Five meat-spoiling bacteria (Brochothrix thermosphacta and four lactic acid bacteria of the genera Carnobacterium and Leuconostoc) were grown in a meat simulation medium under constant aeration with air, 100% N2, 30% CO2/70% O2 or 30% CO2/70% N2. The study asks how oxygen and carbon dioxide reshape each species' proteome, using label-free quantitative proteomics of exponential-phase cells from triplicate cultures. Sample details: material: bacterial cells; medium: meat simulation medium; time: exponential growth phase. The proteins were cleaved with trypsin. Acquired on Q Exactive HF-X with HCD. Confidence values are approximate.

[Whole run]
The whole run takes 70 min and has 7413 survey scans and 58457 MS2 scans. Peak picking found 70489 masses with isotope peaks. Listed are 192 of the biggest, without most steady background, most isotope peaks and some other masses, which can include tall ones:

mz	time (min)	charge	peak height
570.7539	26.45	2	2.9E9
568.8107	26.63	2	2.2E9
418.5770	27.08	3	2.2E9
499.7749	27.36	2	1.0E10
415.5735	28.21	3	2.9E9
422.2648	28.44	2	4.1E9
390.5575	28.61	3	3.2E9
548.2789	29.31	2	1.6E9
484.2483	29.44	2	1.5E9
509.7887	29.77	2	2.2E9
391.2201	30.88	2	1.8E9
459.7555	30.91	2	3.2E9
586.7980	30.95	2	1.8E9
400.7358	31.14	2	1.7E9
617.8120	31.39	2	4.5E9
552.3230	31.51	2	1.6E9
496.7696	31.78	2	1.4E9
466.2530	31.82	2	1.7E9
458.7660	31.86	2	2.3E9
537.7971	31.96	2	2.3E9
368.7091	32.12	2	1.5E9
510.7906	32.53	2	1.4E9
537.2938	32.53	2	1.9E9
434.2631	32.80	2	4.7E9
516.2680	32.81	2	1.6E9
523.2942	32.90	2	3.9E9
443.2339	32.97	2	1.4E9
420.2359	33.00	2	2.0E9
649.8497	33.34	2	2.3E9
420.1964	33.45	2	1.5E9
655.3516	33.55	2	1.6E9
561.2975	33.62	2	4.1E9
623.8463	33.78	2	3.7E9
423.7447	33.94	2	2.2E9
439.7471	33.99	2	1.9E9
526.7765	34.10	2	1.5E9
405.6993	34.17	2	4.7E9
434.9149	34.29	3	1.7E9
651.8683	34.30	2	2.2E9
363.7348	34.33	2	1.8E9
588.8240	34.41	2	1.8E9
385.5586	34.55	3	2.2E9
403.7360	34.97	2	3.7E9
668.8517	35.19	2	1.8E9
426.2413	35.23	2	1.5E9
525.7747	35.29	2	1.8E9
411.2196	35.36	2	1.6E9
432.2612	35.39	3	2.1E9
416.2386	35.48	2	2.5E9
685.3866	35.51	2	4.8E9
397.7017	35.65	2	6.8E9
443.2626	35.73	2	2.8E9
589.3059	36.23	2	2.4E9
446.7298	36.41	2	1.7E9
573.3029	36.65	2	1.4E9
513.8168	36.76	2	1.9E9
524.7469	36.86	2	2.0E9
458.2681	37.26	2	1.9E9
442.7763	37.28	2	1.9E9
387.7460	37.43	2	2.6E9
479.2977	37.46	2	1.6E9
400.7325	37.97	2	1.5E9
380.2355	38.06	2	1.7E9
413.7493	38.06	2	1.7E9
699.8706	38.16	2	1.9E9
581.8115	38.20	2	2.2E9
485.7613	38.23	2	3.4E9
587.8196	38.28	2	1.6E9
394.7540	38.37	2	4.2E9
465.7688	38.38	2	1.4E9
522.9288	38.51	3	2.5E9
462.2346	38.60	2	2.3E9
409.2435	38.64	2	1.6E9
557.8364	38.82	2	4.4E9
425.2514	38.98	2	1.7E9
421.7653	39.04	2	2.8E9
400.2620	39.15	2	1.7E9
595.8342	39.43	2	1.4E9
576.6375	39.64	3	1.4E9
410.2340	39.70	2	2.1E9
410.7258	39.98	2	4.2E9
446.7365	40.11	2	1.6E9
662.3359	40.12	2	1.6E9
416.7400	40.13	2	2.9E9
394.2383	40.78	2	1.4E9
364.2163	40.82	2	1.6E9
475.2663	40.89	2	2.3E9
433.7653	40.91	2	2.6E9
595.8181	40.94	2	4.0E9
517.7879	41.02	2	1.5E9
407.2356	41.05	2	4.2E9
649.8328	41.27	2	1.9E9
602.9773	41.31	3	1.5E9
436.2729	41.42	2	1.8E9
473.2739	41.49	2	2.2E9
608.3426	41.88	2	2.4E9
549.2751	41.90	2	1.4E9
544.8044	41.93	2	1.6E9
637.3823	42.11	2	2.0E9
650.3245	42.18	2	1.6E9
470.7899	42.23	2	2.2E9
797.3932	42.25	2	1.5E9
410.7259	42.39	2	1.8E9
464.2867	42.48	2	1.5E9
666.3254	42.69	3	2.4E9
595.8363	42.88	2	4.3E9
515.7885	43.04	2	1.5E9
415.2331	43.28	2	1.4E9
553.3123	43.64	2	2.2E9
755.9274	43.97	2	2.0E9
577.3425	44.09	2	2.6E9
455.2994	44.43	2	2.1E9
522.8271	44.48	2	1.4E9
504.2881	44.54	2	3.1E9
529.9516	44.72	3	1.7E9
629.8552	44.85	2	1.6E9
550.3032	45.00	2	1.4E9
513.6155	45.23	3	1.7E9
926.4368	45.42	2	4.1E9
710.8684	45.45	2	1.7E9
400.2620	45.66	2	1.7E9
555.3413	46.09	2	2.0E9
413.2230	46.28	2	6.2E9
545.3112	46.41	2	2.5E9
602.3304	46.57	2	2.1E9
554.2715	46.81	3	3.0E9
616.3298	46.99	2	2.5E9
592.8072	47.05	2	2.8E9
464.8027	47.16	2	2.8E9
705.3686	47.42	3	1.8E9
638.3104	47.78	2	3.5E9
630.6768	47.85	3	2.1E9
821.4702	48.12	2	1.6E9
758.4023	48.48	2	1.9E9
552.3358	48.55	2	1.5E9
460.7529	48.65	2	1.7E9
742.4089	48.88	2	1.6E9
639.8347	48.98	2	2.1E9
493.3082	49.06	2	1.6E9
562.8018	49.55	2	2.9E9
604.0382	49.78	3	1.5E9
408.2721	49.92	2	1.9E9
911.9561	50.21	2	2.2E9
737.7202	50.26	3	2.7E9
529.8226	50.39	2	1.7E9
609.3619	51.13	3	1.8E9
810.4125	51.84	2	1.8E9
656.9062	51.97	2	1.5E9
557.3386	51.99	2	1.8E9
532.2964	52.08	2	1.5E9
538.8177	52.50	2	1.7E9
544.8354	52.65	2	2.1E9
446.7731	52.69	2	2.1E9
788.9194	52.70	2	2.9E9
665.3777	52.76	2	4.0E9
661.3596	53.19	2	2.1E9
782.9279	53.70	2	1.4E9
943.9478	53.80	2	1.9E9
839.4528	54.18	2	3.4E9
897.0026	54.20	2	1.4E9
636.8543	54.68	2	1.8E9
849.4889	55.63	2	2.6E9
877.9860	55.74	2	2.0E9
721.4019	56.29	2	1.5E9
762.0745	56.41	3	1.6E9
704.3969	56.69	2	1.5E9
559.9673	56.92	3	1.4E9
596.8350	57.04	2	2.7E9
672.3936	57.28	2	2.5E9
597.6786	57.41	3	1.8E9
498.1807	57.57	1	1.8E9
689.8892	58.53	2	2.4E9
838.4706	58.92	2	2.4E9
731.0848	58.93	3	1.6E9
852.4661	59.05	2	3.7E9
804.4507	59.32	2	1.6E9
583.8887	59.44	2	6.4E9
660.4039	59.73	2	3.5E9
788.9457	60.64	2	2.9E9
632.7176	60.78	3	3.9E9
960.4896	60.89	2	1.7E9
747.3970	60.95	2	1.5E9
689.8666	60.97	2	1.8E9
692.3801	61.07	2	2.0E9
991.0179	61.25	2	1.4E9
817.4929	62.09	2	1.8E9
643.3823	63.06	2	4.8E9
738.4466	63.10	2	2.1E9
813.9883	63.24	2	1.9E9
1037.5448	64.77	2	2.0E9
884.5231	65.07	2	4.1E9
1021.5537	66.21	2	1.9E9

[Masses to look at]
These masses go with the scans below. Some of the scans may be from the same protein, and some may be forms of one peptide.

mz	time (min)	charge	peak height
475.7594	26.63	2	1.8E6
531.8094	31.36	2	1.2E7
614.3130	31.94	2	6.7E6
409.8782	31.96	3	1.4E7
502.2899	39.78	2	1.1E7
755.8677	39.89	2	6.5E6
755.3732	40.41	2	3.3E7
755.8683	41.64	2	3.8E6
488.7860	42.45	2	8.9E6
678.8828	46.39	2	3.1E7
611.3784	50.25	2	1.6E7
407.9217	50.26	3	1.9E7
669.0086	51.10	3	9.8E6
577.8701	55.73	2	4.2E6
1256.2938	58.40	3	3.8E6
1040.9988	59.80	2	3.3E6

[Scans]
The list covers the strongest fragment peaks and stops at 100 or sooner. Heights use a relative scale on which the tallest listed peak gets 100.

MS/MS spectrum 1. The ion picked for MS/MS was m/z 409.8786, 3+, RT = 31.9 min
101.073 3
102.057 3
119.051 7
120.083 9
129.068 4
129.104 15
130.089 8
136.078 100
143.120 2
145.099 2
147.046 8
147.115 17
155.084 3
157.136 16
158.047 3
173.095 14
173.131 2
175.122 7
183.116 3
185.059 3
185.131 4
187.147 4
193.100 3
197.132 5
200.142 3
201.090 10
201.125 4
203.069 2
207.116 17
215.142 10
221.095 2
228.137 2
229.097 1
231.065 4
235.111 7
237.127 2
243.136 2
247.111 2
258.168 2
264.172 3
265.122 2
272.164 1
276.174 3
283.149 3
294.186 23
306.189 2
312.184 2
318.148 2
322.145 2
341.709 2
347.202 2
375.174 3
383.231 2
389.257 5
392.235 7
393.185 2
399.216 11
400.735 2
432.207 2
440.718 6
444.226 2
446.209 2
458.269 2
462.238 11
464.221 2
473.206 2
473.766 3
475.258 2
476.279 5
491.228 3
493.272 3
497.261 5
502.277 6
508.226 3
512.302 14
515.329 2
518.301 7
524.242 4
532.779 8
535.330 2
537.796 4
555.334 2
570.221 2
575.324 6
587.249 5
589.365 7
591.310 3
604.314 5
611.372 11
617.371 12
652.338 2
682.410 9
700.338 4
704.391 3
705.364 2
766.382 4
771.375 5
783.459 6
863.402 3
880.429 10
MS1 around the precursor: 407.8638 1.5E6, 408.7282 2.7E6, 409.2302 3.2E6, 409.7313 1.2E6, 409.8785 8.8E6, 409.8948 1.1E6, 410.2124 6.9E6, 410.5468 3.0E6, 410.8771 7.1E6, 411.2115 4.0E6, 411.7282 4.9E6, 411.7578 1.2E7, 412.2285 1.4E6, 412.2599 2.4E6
Matched peaks:
- y1, 147.12
- y2, 294.19
- y4, 524.24
- y5, 652.34
- y6, 766.38
- y7, 880.43
- y7 2+, 440.72
- y8 2+, 497.26
- y9 2+, 532.78
- b2, 235.11
- b4, 462.24
- y1-H2O, 129.10
- y1-NH3, 130.09
- y2-H2O, 276.17
- y7-NH3, 863.40
- y7-NH3 2+, 432.21
- a2, 207.12
- AI-CO internal, 157.14
- AI internal, 185.13
- IN-CO internal, 200.14
- DD-CO internal, 203.07
- IN internal, 228.14
- NN internal, 229.10
- DD internal, 231.07
- NKDD internal, 473.21
- immonium F, 120.08
- immonium Y, 136.08
Top hit: YAINNKDDFK
Confidence in the match: secure
Close rivals: none in contention
From: LytR family transcriptional regulator (CNY62_07020, A0A1D2LB03)

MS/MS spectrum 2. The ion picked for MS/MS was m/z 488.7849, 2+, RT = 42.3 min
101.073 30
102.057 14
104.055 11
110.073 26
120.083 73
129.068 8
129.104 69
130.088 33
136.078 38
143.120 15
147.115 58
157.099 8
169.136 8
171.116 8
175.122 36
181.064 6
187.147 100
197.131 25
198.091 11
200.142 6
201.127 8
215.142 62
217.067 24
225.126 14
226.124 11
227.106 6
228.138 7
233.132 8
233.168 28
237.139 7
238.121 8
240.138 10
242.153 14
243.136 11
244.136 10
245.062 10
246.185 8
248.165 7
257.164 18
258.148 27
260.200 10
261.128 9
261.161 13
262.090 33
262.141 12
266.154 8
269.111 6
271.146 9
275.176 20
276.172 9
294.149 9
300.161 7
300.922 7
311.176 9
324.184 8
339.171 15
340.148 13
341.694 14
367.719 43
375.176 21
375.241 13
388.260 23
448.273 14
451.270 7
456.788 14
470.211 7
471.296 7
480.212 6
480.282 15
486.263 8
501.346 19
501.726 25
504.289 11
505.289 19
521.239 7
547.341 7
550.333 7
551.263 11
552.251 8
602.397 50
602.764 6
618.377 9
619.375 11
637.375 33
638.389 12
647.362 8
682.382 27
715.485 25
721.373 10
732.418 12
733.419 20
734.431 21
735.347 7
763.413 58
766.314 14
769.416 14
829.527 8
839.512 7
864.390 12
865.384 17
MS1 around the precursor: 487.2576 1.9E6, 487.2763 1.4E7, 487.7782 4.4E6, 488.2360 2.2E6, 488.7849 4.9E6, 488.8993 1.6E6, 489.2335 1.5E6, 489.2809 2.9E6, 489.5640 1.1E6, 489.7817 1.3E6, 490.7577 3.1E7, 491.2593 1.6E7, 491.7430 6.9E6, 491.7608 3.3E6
Matched peaks:
- y1, 147.12
- y2, 275.18
- y3, 388.26
- y4, 501.35
- y5, 602.40
- y6, 715.49
- y7, 829.53
- b2, 262.09
- b3, 375.18
- y1-H2O, 129.10
- y1-NH3, 130.09
- y2-H2O, 257.16
- y2-NH3, 258.15
- b2-CH4SO, 198.09
- b2-NH3, 245.06
- b3-CH4SO, 311.18
- precursor-CH4SO 2+, 456.79
- immonium Q, 101.07
- immonium M, 104.06
Top hit: M(+15.99)NLTLLQK
Confidence in the match: secure
Close rivals: none in contention
From: Global transcriptional regulator CodY (codY, A0A1D2KW56)

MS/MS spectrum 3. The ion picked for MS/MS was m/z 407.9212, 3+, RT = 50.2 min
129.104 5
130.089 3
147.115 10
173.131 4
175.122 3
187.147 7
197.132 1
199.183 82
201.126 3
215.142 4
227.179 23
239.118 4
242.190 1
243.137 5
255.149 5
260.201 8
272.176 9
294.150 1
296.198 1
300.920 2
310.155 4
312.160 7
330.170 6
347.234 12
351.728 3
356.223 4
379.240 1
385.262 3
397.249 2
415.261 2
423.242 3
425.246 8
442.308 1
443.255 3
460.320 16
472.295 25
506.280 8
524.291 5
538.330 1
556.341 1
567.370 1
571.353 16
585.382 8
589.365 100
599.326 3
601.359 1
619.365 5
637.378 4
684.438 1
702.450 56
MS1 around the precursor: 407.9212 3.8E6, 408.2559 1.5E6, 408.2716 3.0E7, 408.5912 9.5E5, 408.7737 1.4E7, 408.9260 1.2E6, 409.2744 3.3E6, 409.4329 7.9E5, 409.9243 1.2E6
Matched peaks:
- y1, 175.12
- y2, 272.18
- y3, 385.26
- y4, 472.30
- y5, 585.38
- b2, 239.12
- b3, 310.16
- b4, 423.24
- b5, 524.29
- b6, 637.38
- y2-NH3, 255.15
- y5-H2O, 567.37
- b5-H2O, 506.28
- b6-H2O, 619.37
Top hit: THALTLLSIPR
Confidence in the match: secure
Close rivals: none in contention
From: LytR family transcriptional regulator (CNY62_07020, A0A1D2LB03)

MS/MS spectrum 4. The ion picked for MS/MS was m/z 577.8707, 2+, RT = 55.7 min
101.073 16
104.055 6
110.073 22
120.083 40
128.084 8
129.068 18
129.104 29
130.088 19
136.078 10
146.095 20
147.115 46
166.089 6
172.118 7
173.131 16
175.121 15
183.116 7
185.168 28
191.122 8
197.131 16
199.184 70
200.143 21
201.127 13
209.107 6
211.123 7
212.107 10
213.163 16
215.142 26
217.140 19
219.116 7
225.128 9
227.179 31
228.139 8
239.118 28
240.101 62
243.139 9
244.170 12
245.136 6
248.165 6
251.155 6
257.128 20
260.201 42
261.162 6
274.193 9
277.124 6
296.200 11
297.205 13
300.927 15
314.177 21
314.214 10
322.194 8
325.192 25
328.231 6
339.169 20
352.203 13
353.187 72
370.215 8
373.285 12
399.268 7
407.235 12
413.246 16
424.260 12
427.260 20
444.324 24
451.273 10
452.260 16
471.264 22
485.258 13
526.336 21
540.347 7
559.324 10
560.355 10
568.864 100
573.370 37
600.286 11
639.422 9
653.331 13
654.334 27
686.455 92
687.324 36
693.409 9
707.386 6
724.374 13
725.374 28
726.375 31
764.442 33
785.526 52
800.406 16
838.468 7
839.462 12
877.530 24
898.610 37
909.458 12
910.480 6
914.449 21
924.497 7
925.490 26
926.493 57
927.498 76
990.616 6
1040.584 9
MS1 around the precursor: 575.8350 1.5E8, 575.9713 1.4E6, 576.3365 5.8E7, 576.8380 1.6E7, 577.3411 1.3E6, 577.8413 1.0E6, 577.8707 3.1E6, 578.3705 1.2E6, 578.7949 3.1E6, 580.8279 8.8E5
Matched peaks:
- y1, 147.12
- y2, 260.20
- y3, 373.29
- y4, 444.32
- y5, 573.37
- y6, 686.46
- y7, 785.53
- y8, 898.61
- b2, 257.13
- b3, 370.22
- y1-H2O, 129.10
- y1-NH3, 130.09
- b2-H2O, 239.12
- b2-NH3, 240.10
- b3-H2O, 352.20
- b3-NH3, 353.19
- b4-H2O, 451.27
- b4-NH3, 452.26
- b6-H2O, 693.41
- b7-H2O, 764.44
- b8-H2O, 877.53
- b9-H2O, 990.62
- a1, 101.07
- precursor-H2O 2+, 568.86
- IEA internal, 314.18
- VIEA internal, 413.25
- IEAI internal, 427.26
Top hit: QQLVIEAIIK
Confidence in the match: secure
Close rivals: none in contention
From: LytR family transcriptional regulator (CNY62_07020, A0A1D2LB03)
Apparently also in the isolation window: ELNLSDYFR, charge 2, m/z 578.80; its peaks: y1 175.12, b2 243.14, y2 322.19, y3 485.26, y4 600.29, y5 687.32, y6 800.41, y7 914.45

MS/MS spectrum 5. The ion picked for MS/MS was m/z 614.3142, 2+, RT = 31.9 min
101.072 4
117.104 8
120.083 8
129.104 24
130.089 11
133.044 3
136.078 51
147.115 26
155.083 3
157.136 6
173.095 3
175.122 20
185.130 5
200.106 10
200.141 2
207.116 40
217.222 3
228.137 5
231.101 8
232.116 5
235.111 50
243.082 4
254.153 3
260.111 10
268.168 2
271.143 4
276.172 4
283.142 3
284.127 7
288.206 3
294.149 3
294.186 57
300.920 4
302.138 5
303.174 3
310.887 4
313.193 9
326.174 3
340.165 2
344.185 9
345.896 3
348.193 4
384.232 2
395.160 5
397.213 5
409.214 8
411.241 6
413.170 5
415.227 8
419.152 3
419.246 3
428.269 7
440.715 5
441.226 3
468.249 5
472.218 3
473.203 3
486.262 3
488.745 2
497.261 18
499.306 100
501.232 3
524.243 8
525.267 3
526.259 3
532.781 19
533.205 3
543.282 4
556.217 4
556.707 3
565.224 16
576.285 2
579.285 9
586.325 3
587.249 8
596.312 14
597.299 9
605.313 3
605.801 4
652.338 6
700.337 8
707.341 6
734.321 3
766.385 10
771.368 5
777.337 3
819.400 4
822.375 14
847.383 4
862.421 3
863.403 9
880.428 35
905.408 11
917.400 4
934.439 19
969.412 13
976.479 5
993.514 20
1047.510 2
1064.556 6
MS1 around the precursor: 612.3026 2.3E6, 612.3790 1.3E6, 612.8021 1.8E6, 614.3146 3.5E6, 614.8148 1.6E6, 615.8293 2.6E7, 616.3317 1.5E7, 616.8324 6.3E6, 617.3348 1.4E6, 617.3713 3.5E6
Same neutral mass as scan 1, in a different charge state and at about the same time. The peaks in common include that scan's y2, y4, y5, y6, y7, y7 2+, y8 2+ and y9 2+.
Matched peaks:
- y1, 147.12
- y2, 294.19
- y3, 409.21
- y4, 524.24
- y5, 652.34
- y6, 766.39
- y7, 880.43
- y7 2+, 440.72
- y8, 993.51
- y8 2+, 497.26
- y9, 1064.56
- y9 2+, 532.78
- b2, 235.11
- b3, 348.19
- b5, 576.29
- b8, 934.44
- y1-H2O, 129.10
- y1-NH3, 130.09
- y2-H2O, 276.17
- y7-H2O, 862.42
- y7-NH3, 863.40
- y8-NH3, 976.48
- y8-NH3 2+, 488.75
- b6-NH3 2+, 344.19
- a2, 207.12
- precursor-H2O 2+, 605.31
- precursor-NH3 2+, 605.80
- AI-CO internal, 157.14
- AI internal, 185.13
- IN-CO internal, 200.14
- IN internal, 228.14
- NKDD internal, 473.20
- immonium F, 120.08
- immonium Y, 136.08
Top hit: YAINNKDDFK
Confidence in the match: secure
Close rivals: none in contention
From: LytR family transcriptional regulator (CNY62_07020, A0A1D2LB03)

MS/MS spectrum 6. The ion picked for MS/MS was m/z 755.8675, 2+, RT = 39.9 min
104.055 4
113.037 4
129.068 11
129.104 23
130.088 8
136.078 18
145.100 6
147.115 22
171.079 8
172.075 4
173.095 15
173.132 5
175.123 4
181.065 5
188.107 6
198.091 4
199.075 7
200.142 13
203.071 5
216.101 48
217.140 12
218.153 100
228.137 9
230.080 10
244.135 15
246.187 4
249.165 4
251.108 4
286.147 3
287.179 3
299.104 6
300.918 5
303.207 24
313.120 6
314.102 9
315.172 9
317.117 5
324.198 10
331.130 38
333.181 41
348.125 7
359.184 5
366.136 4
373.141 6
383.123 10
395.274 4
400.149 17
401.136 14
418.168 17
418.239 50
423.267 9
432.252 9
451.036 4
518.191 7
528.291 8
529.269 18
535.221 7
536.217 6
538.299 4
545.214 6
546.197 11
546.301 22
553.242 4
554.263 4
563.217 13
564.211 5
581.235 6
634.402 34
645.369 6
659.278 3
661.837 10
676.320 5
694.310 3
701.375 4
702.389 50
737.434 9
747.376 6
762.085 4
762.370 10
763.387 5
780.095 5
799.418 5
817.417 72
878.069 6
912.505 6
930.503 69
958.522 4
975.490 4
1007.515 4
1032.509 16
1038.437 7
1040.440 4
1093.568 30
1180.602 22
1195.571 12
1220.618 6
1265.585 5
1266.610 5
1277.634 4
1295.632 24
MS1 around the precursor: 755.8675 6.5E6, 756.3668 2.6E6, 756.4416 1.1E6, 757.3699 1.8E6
Matched peaks:
- y1, 147.12
- y2, 246.19
- y3, 303.21
- y4, 418.24
- y5, 546.30
- y6, 645.37
- y7, 702.39
- y8, 817.42
- y9, 930.50
- y10, 1093.57
- y11, 1180.60
- y12, 1295.63
- b2, 216.10
- b3, 331.13
- b4, 418.17
- b5, 581.24
- b6, 694.31
- y1-H2O, 129.10
- y1-NH3, 130.09
- y5-NH3, 529.27
- b2-H2O, 198.09
- b2-NH3, 199.08
- b3-H2O, 313.12
- b3-NH3, 314.10
- b4-H2O, 400.15
- b4-NH3, 401.14
- b5-H2O, 563.22
- a2, 188.11
- VQ-CO internal, 200.14
- DS internal, 203.07
- VQ internal, 228.14
- ND internal, 230.08
- SY internal, 251.11
- DSY-H2O internal, 348.13
- DSY internal, 366.14
- immonium Y, 136.08
Top hit: TNDSYLDGVQN(+0.98)GVK
Confidence in the match: secure
Close rivals: none in contention
From: Uncharacterized protein (CNY62_09890, A0A291KI06)

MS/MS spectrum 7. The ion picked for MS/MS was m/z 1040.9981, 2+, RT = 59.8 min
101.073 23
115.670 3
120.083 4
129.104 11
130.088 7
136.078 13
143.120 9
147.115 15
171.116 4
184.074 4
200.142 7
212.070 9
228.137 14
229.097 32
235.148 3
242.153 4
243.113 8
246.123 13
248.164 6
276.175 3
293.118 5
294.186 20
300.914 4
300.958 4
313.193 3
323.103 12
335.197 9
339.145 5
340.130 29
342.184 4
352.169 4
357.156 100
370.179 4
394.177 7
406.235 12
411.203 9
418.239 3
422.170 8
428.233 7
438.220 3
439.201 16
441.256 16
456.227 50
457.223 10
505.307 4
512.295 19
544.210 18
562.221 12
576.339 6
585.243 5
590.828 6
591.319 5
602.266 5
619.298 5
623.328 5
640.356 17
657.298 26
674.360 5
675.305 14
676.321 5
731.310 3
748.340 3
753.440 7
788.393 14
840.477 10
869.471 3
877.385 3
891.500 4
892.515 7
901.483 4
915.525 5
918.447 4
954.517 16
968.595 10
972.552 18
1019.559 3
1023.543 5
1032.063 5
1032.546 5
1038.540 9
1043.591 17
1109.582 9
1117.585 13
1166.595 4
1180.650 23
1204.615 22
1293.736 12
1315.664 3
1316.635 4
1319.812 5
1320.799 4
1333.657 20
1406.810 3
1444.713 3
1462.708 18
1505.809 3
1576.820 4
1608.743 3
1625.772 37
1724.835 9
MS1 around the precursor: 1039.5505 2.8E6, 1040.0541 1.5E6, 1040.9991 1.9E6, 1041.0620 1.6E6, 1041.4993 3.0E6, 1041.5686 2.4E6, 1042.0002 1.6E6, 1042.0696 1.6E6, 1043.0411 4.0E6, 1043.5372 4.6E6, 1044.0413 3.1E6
Matched peaks:
- y1, 147.12
- y2, 294.19
- y3, 441.26
- y4, 512.30
- y5, 640.36
- y6, 753.44
- y7, 840.48
- y8, 954.52
- y9, 1117.59
- y10, 1204.62
- y11, 1333.66
- y12, 1462.71
- y13, 1625.77
- y14, 1724.84
- b2, 229.10
- b3, 357.16
- b4, 456.23
- b5, 619.30
- b6, 748.34
- b7, 877.39
- y1-H2O, 129.10
- y1-NH3, 130.09
- y2-H2O, 276.18
- y5-NH3, 623.33
- y11-H2O, 1315.66
- y11-NH3, 1316.64
- y13-NH3, 1608.74
- y15-NH3 2+, 918.45
- b2-NH3, 212.07
- b3-H2O, 339.15
- b3-NH3, 340.13
- b4-H2O, 438.22
- b4-NH3, 439.20
- b5-NH3, 602.27
- b6-NH3, 731.31
- a4, 428.23
- QV-CO internal, 200.14
- QV internal, 228.14
- LQ internal, 242.15
- NQ internal, 243.11
- YE internal, 293.12
- LQA internal, 313.19
- NQV internal, 342.18
- immonium Q, 101.07
- immonium F, 120.08
- immonium Y, 136.08
Top hit: NNQVYEESYNSLQAFFK
Confidence in the match: secure
Close rivals: none in contention
From: Uncharacterized protein (CNY62_09890, A0A291KI06)

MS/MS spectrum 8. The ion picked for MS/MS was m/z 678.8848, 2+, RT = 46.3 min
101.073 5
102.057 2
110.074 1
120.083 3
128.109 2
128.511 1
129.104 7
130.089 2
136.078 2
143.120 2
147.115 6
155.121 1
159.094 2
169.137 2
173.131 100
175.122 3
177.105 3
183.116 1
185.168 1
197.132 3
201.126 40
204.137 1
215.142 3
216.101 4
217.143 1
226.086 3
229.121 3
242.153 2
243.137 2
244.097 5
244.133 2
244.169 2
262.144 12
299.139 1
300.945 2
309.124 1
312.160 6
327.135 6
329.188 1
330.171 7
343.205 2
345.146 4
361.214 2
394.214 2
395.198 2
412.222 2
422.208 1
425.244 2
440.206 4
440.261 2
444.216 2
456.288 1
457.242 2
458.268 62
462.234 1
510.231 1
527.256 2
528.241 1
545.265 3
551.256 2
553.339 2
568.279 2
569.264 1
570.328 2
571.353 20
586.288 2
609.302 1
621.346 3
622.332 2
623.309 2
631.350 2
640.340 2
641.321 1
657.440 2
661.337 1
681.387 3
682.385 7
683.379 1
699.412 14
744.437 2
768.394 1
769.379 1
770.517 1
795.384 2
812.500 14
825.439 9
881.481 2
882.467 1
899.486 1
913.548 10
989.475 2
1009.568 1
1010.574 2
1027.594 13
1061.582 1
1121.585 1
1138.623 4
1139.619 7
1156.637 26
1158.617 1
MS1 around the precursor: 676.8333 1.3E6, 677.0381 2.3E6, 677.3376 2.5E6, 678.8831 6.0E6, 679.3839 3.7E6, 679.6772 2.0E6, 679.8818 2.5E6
Matched peaks:
- y1, 147.12
- y2, 262.14
- y3, 361.21
- y4, 458.27
- y5, 571.35
- y6, 699.41
- y7, 812.50
- y8, 913.55
- y9, 1027.59
- y10, 1156.64
- b2, 201.13
- b3, 330.17
- b4, 444.22
- b5, 545.27
- y1-H2O, 129.10
- y1-NH3, 130.09
- y2-H2O, 244.13
- y3-H2O, 343.21
- y4-H2O, 440.26
- y5-H2O, 553.34
- y6-NH3, 682.39
- y9-NH3, 1010.57
- y10-H2O, 1138.62
- y10-NH3, 1139.62
- b2-H2O, 183.12
- b3-H2O, 312.16
- b5-H2O, 527.26
- b5-NH3, 528.24
- b6-H2O, 640.34
- b6-NH3, 641.32
- b7-H2O, 768.39
- b7-NH3, 769.38
- b8-H2O, 881.48
- b8-NH3, 882.47
- a2, 173.13
- PV-CO internal, 169.14
- PV internal, 197.13
- TL internal, 215.14
- NT internal, 216.10
- EN-H2O internal, 226.09
- VE internal, 229.12
- LQ internal, 242.15
- EN internal, 244.10
- ENT-H2O internal, 327.14
- NTL internal, 329.19
- ENT internal, 345.15
- LPVD internal, 425.24
- TLQL internal, 456.29
- immonium Q, 101.07
- immonium E, 102.06
Top hit: TVENTLQLPVDK
Confidence in the match: secure
Close rivals: none in contention
From: LytR family transcriptional regulator (CNY62_07020, A0A1D2LB03)

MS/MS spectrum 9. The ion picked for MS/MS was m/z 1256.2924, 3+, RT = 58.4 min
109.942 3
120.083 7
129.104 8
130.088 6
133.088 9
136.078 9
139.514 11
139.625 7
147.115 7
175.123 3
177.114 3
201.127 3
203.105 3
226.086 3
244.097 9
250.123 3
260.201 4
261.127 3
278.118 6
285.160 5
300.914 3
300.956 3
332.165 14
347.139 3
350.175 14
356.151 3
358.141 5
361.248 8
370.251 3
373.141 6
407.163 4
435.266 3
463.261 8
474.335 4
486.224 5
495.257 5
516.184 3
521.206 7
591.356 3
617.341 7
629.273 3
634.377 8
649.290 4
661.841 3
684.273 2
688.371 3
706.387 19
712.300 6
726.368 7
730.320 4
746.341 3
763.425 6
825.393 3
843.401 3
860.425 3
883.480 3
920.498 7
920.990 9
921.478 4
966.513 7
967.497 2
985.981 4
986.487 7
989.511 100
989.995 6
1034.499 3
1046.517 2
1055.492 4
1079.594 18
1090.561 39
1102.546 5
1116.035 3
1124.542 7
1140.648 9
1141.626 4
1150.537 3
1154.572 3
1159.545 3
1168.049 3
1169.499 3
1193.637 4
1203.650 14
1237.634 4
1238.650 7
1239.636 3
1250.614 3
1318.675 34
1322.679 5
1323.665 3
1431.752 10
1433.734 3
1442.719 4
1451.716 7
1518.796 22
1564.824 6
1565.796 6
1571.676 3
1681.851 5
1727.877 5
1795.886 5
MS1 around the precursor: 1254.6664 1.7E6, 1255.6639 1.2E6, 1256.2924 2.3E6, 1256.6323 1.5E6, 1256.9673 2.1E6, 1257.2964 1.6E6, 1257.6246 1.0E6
Matched peaks:
- y1, 147.12
- y2, 260.20
- y3, 361.25
- y4, 474.34
- y5, 634.38
- y8, 989.51
- y8 2+, 495.26
- y9, 1090.56
- y10, 1203.65
- y11, 1318.68
- y12, 1431.75
- y13, 1518.80
- y14, 1681.85
- y15, 1795.89
- b2, 203.11
- b3, 350.18
- b4, 463.26
- b5, 591.36
- b6, 706.39
- b8, 966.51
- b9, 1079.59
- b10, 1193.64
- b11, 1322.68
- b11 2+, 661.84
- b12, 1451.72
- b12 2+, 726.37
- b13, 1564.82
- b14, 1727.88
- b16 2+, 985.98
- b18 2+, 1124.54
- b19 2+, 1168.05
- y1-H2O, 129.10
- y1-NH3, 130.09
- y5-NH3, 617.34
- b3-H2O, 332.17
- b6-H2O, 688.37
- b17-NH3 2+, 1034.50
- b18-NH3 2+, 1116.04
- b19-NH3 2+, 1159.55
- a4, 435.27
- SI internal, 201.13
- NE-H2O internal, 226.09
- NE internal, 244.10
- YN-CO internal, 250.12
- PY internal, 261.13
- YN internal, 278.12
- PEE internal, 356.15
- NEN internal, 358.14
- NEE internal, 373.14
- YNE internal, 407.16
- INEE internal, 486.22
- PEEC(+57.02) internal, 516.18
- YNEN internal, 521.21
- PEEC(+57.02)L internal, 629.27
- PEEC(+57.02)LT internal, 730.32
- PYINEE internal, 746.34
- immonium F, 120.08
- immonium Y, 136.08
- b16 2+ M+1, 986.49
Top hit: TTFIKDPYINEELYNENYSIDLTPEEC(+57.02)LTIK at M+1
Confidence in the match: secure
Close rivals: none in contention
From: Uncharacterized protein (CNY62_09890, A0A291KI06)

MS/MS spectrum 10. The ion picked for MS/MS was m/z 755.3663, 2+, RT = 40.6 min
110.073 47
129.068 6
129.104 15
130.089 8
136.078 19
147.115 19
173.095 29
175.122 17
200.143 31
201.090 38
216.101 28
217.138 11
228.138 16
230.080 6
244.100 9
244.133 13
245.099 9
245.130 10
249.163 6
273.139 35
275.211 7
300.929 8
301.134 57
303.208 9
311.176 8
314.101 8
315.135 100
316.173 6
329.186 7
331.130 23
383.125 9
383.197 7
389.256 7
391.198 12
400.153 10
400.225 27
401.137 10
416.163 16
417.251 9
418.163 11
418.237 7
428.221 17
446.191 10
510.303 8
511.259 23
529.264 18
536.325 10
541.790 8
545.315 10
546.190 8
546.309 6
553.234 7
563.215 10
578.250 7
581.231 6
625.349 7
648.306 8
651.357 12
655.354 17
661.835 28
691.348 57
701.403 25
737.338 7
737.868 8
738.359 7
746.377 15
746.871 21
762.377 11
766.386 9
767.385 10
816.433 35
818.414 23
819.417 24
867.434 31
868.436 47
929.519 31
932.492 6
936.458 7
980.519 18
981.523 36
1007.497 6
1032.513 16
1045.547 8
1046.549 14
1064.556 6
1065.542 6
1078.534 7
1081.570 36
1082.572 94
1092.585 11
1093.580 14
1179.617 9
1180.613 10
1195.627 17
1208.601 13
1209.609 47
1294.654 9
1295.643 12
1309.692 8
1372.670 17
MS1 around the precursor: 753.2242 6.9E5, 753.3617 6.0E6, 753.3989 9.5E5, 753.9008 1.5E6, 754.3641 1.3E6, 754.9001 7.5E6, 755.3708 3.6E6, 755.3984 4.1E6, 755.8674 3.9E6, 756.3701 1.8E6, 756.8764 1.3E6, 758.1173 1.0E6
Against scan 6, this peptide measures about 1.00 Da lighter. The peaks in common include scan 6's b2, b3, b4, b5, y1 and y3. Moved by the same mass: that scan's y8 to 816.43, y9 to 929.52, y10 to 1092.59, y11 to 1179.62, y12 to 1294.65.
Matched peaks:
- y1, 147.12
- y3, 303.21
- y4, 417.25
- y5, 545.32
- y7, 701.40
- y8, 816.43
- y9, 929.52
- y10, 1092.59
- y11, 1179.62
- y12, 1294.65
- b2, 216.10
- b3, 331.13
- b4, 418.16
- b5, 581.23
- y1-H2O, 129.10
- y1-NH3, 130.09
- y4-NH3, 400.23
- b3-NH3, 314.10
- b4-H2O, 400.15
- b4-NH3, 401.14
- b5-H2O, 563.22
- a5, 553.23
- immonium Y, 136.08
- y10 M+1, 1093.58
- y11 M+1, 1180.61
Top hit: TNDSYLDGVQNGVK
Confidence in the match: probable
Close rivals: none in contention
From: Uncharacterized protein (CNY62_09890, A0A291KI06)

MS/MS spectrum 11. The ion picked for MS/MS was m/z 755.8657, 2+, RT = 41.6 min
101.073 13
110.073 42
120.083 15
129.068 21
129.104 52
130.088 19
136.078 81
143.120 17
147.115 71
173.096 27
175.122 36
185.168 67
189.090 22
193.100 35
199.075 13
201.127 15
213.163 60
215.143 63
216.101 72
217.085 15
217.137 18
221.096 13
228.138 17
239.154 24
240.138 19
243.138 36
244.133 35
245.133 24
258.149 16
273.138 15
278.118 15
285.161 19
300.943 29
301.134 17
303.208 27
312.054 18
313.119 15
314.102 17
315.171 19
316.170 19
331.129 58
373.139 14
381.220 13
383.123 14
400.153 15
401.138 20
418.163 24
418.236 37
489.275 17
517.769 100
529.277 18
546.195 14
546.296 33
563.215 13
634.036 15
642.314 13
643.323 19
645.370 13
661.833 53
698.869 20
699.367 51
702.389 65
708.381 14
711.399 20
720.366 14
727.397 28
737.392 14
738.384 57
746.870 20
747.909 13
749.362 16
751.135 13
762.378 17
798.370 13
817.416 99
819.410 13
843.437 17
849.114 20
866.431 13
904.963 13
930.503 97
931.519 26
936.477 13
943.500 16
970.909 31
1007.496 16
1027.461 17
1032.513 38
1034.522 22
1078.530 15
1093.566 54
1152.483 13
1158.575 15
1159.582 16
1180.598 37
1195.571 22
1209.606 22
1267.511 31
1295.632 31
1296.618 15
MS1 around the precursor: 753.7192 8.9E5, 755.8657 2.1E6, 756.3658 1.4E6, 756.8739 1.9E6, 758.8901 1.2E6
The same precursor as scan 6, but 2 min later. Shared peaks include scan 6's y5, y6, y7, y8, y9, y10, y11 and y12.
Matched peaks:
- y1, 147.12
- y3, 303.21
- y4, 418.24
- y5, 546.30
- y6, 645.37
- y7, 702.39
- y8, 817.42
- y9, 930.50
- y10, 1093.57
- y11, 1180.60
- y12, 1295.63
- b2, 216.10
- b3, 331.13
- b4, 418.16
- y1-H2O, 129.10
- y1-NH3, 130.09
- b2-NH3, 199.08
- b3-H2O, 313.12
- b3-NH3, 314.10
- b4-H2O, 400.15
- b4-NH3, 401.14
- b5-H2O, 563.22
- GVQ internal, 285.16
- immonium Q, 101.07
- immonium Y, 136.08
Top hit: TNDSYLDGVQN(+0.98)GVK
Confidence in the match: secure
Close rivals: none in contention
From: Uncharacterized protein (CNY62_09890, A0A291KI06)

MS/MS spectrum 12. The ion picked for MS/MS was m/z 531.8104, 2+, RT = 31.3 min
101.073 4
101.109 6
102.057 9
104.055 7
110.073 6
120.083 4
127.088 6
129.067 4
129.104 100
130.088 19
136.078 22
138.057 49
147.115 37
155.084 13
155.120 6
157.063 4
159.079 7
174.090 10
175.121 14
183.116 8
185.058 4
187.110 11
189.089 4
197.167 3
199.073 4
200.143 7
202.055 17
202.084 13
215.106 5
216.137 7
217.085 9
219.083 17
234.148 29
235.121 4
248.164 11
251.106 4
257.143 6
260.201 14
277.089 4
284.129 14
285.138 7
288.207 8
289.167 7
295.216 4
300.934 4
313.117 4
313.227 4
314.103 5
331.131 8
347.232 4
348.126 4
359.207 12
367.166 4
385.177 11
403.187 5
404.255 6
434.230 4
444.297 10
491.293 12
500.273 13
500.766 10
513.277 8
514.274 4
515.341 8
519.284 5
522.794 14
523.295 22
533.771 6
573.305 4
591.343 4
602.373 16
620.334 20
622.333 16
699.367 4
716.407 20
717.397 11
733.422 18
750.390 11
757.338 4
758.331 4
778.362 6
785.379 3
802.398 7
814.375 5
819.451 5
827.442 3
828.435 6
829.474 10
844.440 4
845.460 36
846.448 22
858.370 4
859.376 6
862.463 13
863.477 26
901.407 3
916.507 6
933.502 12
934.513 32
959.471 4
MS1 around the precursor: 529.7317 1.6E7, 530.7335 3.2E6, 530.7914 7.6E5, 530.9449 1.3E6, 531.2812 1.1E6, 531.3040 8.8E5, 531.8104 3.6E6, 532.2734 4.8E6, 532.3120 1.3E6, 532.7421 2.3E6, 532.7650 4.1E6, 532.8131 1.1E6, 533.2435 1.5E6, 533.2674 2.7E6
Matched peaks:
- y1, 147.12
- y2, 234.15
- y3, 347.23
- y5, 491.29
- y6, 622.33
- y7, 750.39
- y8, 863.48
- y9, 934.51
- b2, 200.14
- b3, 313.23
- b8, 829.47
- b9, 916.51
- y1-H2O, 129.10
- y1-NH3, 130.09
- y2-H2O, 216.14
- y8-H2O, 845.46
- y8-NH3, 846.45
- b2-NH3, 183.12
- b3-H2O, 295.22
- b7-NH3, 699.37
- a1, 101.11
- precursor-NH3 2+, 523.30
- immonium Q, 101.07
- immonium M, 104.06
Top hit: KALQMGSISK
Confidence in the match: secure
Close rivals: none in contention
From: LytR family transcriptional regulator (CNY62_07020, A0A1D2LB03)
Apparently also in the isolation window: AM(+15.99)ENSAGVLR, charge 2, m/z 532.27; its peaks: y1 175.12, b2 219.08, y2 288.21, b3 348.13, y4 444.30, y5 515.34, y6 602.37

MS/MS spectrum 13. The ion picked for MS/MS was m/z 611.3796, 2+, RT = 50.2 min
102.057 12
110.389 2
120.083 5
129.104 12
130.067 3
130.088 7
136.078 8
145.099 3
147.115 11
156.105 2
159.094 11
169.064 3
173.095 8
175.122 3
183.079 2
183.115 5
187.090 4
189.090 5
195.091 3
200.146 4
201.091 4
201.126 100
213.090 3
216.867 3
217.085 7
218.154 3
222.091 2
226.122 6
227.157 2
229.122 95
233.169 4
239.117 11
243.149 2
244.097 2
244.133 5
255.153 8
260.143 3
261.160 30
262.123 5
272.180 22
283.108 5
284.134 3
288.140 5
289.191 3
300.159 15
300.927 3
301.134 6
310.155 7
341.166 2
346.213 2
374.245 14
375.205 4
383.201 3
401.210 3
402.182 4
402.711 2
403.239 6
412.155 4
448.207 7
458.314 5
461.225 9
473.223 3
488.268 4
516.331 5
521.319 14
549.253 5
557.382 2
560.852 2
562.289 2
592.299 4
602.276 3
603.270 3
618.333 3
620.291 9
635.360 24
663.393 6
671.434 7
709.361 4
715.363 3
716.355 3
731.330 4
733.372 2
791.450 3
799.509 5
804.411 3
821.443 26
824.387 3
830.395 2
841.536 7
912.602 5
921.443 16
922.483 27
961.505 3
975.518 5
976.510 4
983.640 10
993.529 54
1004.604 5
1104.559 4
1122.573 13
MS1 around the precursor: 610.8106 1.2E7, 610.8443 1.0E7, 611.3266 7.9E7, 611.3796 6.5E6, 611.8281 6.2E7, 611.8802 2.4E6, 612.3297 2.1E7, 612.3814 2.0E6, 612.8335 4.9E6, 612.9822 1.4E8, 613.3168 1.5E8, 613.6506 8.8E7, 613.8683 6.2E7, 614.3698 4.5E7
Same neutral mass as scan 3, in a different charge state and at about the same time. The peaks in common include that scan's b2, b3 and y1.
Matched peaks:
- y1, 175.12
- y7, 799.51
- y8, 912.60
- y9, 983.64
- y10 2+, 560.85
- b2, 239.12
- b3, 310.16
Top hit: THALTLLSIPR
Confidence in the match: probable
Close rivals: none in contention
From: LytR family transcriptional regulator (CNY62_07020, A0A1D2LB03)
Apparently also in the isolation window: VEATWNFINK, charge 2, m/z 611.33; its peaks: y1 147.12, b2 229.12, y2 261.16, b3 300.16, y3 374.25, b4 401.21, y4 521.32, y5 635.36, y6 821.44, y8 993.53, y9 1122.57

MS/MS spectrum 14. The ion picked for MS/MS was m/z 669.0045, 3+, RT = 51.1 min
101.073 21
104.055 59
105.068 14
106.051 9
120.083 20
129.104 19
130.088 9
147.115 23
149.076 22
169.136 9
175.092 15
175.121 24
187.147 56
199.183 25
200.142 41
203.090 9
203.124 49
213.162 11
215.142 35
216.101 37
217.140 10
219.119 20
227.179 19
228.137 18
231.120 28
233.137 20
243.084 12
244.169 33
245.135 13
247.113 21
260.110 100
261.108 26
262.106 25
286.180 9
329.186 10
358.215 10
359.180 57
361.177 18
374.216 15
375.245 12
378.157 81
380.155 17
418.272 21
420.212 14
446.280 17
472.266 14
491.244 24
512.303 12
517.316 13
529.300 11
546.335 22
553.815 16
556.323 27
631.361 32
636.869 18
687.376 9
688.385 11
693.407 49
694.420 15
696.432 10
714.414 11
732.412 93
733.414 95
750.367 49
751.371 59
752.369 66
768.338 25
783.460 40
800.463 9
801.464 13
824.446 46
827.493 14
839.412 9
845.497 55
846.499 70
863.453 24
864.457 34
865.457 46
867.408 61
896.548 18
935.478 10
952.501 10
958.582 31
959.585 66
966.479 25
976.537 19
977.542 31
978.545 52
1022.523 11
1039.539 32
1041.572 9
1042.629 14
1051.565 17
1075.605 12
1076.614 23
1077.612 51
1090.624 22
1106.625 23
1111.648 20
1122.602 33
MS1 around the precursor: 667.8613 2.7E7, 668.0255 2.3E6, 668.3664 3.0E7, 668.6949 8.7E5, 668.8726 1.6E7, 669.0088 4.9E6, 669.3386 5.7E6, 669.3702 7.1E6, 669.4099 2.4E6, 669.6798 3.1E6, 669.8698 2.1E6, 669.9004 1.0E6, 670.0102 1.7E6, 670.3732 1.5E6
Matched peaks:
- y1, 147.12
- y4, 418.27
- y5, 546.34
- y6, 693.41
- y7, 824.45
- y8, 952.50
- y9, 1039.54
- b2, 228.14
- b7, 768.34
- b8, 867.41
- b9, 966.48
- y1-H2O, 129.10
- y1-NH3, 130.09
- y8-NH3, 935.48
- a2, 200.14
- a8, 839.41
- immonium Q, 101.07
- immonium M, 104.06
- immonium F, 120.08
Top hit: NINSHSDVVSQMFQGTIK
Confidence in the match: probable
Close rivals: none in contention
From: Uncharacterized protein (CNY62_09890, A0A291KI06)

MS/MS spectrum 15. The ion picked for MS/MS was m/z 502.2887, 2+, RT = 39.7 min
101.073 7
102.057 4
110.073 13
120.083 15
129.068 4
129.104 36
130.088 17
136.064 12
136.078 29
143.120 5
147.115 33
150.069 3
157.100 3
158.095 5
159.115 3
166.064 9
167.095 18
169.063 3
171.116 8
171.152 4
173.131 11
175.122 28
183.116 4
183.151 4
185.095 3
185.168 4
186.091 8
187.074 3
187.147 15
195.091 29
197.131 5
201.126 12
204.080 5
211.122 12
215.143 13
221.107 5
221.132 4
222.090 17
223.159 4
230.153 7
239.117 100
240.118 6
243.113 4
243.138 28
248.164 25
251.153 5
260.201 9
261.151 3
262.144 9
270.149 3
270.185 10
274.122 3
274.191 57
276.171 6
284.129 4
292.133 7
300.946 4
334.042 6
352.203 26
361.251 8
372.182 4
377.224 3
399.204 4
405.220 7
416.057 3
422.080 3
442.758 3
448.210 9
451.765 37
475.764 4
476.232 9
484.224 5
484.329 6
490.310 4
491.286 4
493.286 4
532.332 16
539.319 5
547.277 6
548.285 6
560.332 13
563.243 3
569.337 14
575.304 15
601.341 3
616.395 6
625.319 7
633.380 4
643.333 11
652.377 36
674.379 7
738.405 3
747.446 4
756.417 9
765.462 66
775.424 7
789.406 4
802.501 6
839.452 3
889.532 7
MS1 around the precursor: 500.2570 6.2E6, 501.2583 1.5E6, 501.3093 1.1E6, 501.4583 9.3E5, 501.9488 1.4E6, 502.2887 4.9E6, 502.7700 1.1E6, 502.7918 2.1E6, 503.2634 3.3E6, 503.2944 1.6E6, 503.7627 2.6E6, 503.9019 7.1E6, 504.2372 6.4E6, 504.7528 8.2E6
Matched peaks:
- y1, 147.12
- y2, 248.16
- y3, 361.25
- y6, 652.38
- y7, 765.46
- y8 2+, 451.77
- b2, 239.12
- b3, 352.20
- b6, 643.33
- b7, 756.42
- y1-H2O, 129.10
- y1-NH3, 130.09
- y2-H2O, 230.15
- y4-H2O, 490.31
- y7-H2O, 747.45
- y8-H2O 2+, 442.76
- b2-H2O, 221.11
- b6-H2O, 625.32
- b7-H2O, 738.41
- b8-H2O, 839.45
- a2, 211.12
- precursor-H2O 2+, 493.29
- GSF-H2O internal, 274.12
- GSF internal, 292.13
- LGSF internal, 405.22
- immonium H, 110.07
- immonium F, 120.08
Top hit: THLGSFLTK
Confidence in the match: secure
Close rivals: none in contention
From: Uncharacterized protein (CNY62_09890, A0A291KI06)

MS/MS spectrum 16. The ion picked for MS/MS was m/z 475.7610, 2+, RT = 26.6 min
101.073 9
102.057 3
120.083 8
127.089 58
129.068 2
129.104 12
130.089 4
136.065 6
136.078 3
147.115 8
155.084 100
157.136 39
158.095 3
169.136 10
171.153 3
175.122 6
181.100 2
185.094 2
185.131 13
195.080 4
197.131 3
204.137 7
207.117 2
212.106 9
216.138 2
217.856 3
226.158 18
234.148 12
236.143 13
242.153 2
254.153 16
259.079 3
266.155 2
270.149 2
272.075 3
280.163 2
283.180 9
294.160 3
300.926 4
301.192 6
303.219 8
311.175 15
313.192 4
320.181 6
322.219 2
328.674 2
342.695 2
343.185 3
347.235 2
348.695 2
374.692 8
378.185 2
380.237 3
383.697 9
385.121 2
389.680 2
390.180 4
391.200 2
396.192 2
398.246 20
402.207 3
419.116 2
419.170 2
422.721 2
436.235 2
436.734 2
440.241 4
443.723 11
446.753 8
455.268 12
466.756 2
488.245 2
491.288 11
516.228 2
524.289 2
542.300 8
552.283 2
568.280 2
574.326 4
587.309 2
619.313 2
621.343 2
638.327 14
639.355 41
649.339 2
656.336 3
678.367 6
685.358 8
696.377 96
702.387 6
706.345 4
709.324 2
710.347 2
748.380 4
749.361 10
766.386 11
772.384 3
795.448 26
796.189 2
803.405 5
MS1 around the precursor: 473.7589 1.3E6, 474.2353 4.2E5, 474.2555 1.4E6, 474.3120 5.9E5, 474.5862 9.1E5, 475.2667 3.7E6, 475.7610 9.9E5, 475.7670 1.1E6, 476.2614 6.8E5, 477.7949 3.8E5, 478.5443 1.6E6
Compared with scan 12, the neutral mass is about 112.10 Da lighter. The peaks in common include that scan's y1, y2, y3 and y5.
Matched peaks:
- y1, 147.12
- y2, 234.15
- y3, 347.24
- y5, 491.29
- y6, 638.33
- y7, 766.39
- y7 2+, 383.70
- y8 2+, 440.24
- b2, 185.13
- b3, 313.19
- y1-H2O, 129.10
- y1-NH3, 130.09
- y2-H2O, 216.14
- y6-CH4SO, 574.33
- y7-CH4SO, 702.39
- y7-H2O, 748.38
- y7-NH3, 749.36
- y7-H2O 2+, 374.69
- a2, 157.14
- precursor-H2O 2+, 466.76
- immonium Q, 101.07
Top hit: ALQM(+15.99)GSISK
Confidence in the match: secure
Close rivals: none in contention
From: LytR family transcriptional regulator (CNY62_07020, A0A1D2LB03)

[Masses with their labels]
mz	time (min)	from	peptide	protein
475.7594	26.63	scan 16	ALQM(+15.99)GSISK	LytR family transcriptional regulator (A0A1D2LB03)
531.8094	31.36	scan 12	KALQMGSISK	LytR family transcriptional regulator (A0A1D2LB03)
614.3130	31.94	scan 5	YAINNKDDFK	LytR family transcriptional regulator (A0A1D2LB03)
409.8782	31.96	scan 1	YAINNKDDFK	LytR family transcriptional regulator (A0A1D2LB03)
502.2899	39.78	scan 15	THLGSFLTK	Uncharacterized protein (A0A291KI06)
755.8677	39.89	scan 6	TNDSYLDGVQN(+0.98)GVK	Uncharacterized protein (A0A291KI06)
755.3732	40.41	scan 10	TNDSYLDGVQNGVK	Uncharacterized protein (A0A291KI06)
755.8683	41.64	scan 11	TNDSYLDGVQN(+0.98)GVK	Uncharacterized protein (A0A291KI06)
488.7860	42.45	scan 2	M(+15.99)NLTLLQK	codY
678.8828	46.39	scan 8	TVENTLQLPVDK	LytR family transcriptional regulator (A0A1D2LB03)
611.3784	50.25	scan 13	THALTLLSIPR	LytR family transcriptional regulator (A0A1D2LB03)
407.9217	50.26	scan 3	THALTLLSIPR	LytR family transcriptional regulator (A0A1D2LB03)
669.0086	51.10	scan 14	NINSHSDVVSQMFQGTIK	Uncharacterized protein (A0A291KI06)
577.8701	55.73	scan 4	QQLVIEAIIK	LytR family transcriptional regulator (A0A1D2LB03)
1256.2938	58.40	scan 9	TTFIKDPYINEELYNENYSIDLTPEEC(+57.02)LTIK at M+1	Uncharacterized protein (A0A291KI06)
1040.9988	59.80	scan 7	NNQVYEESYNSLQAFFK	Uncharacterized protein (A0A291KI06)

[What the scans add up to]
- Scans 1, 3, 4, 5, 8, 12, 13 and 16: 6 peptides of LytR family transcriptional regulator (CNY62_07020, A0A1D2LB03). These scans cover residues 108-118, 152-163, 235-254 and 281-290 of its 359 residues.
- Scans 6, 7, 9, 10, 11, 14 and 15: 5 peptides of Uncharacterized protein (CNY62_09890, A0A291KI06). These scans cover residues 117-134, 221-237, 252-291 and 299-312 of its 390 residues.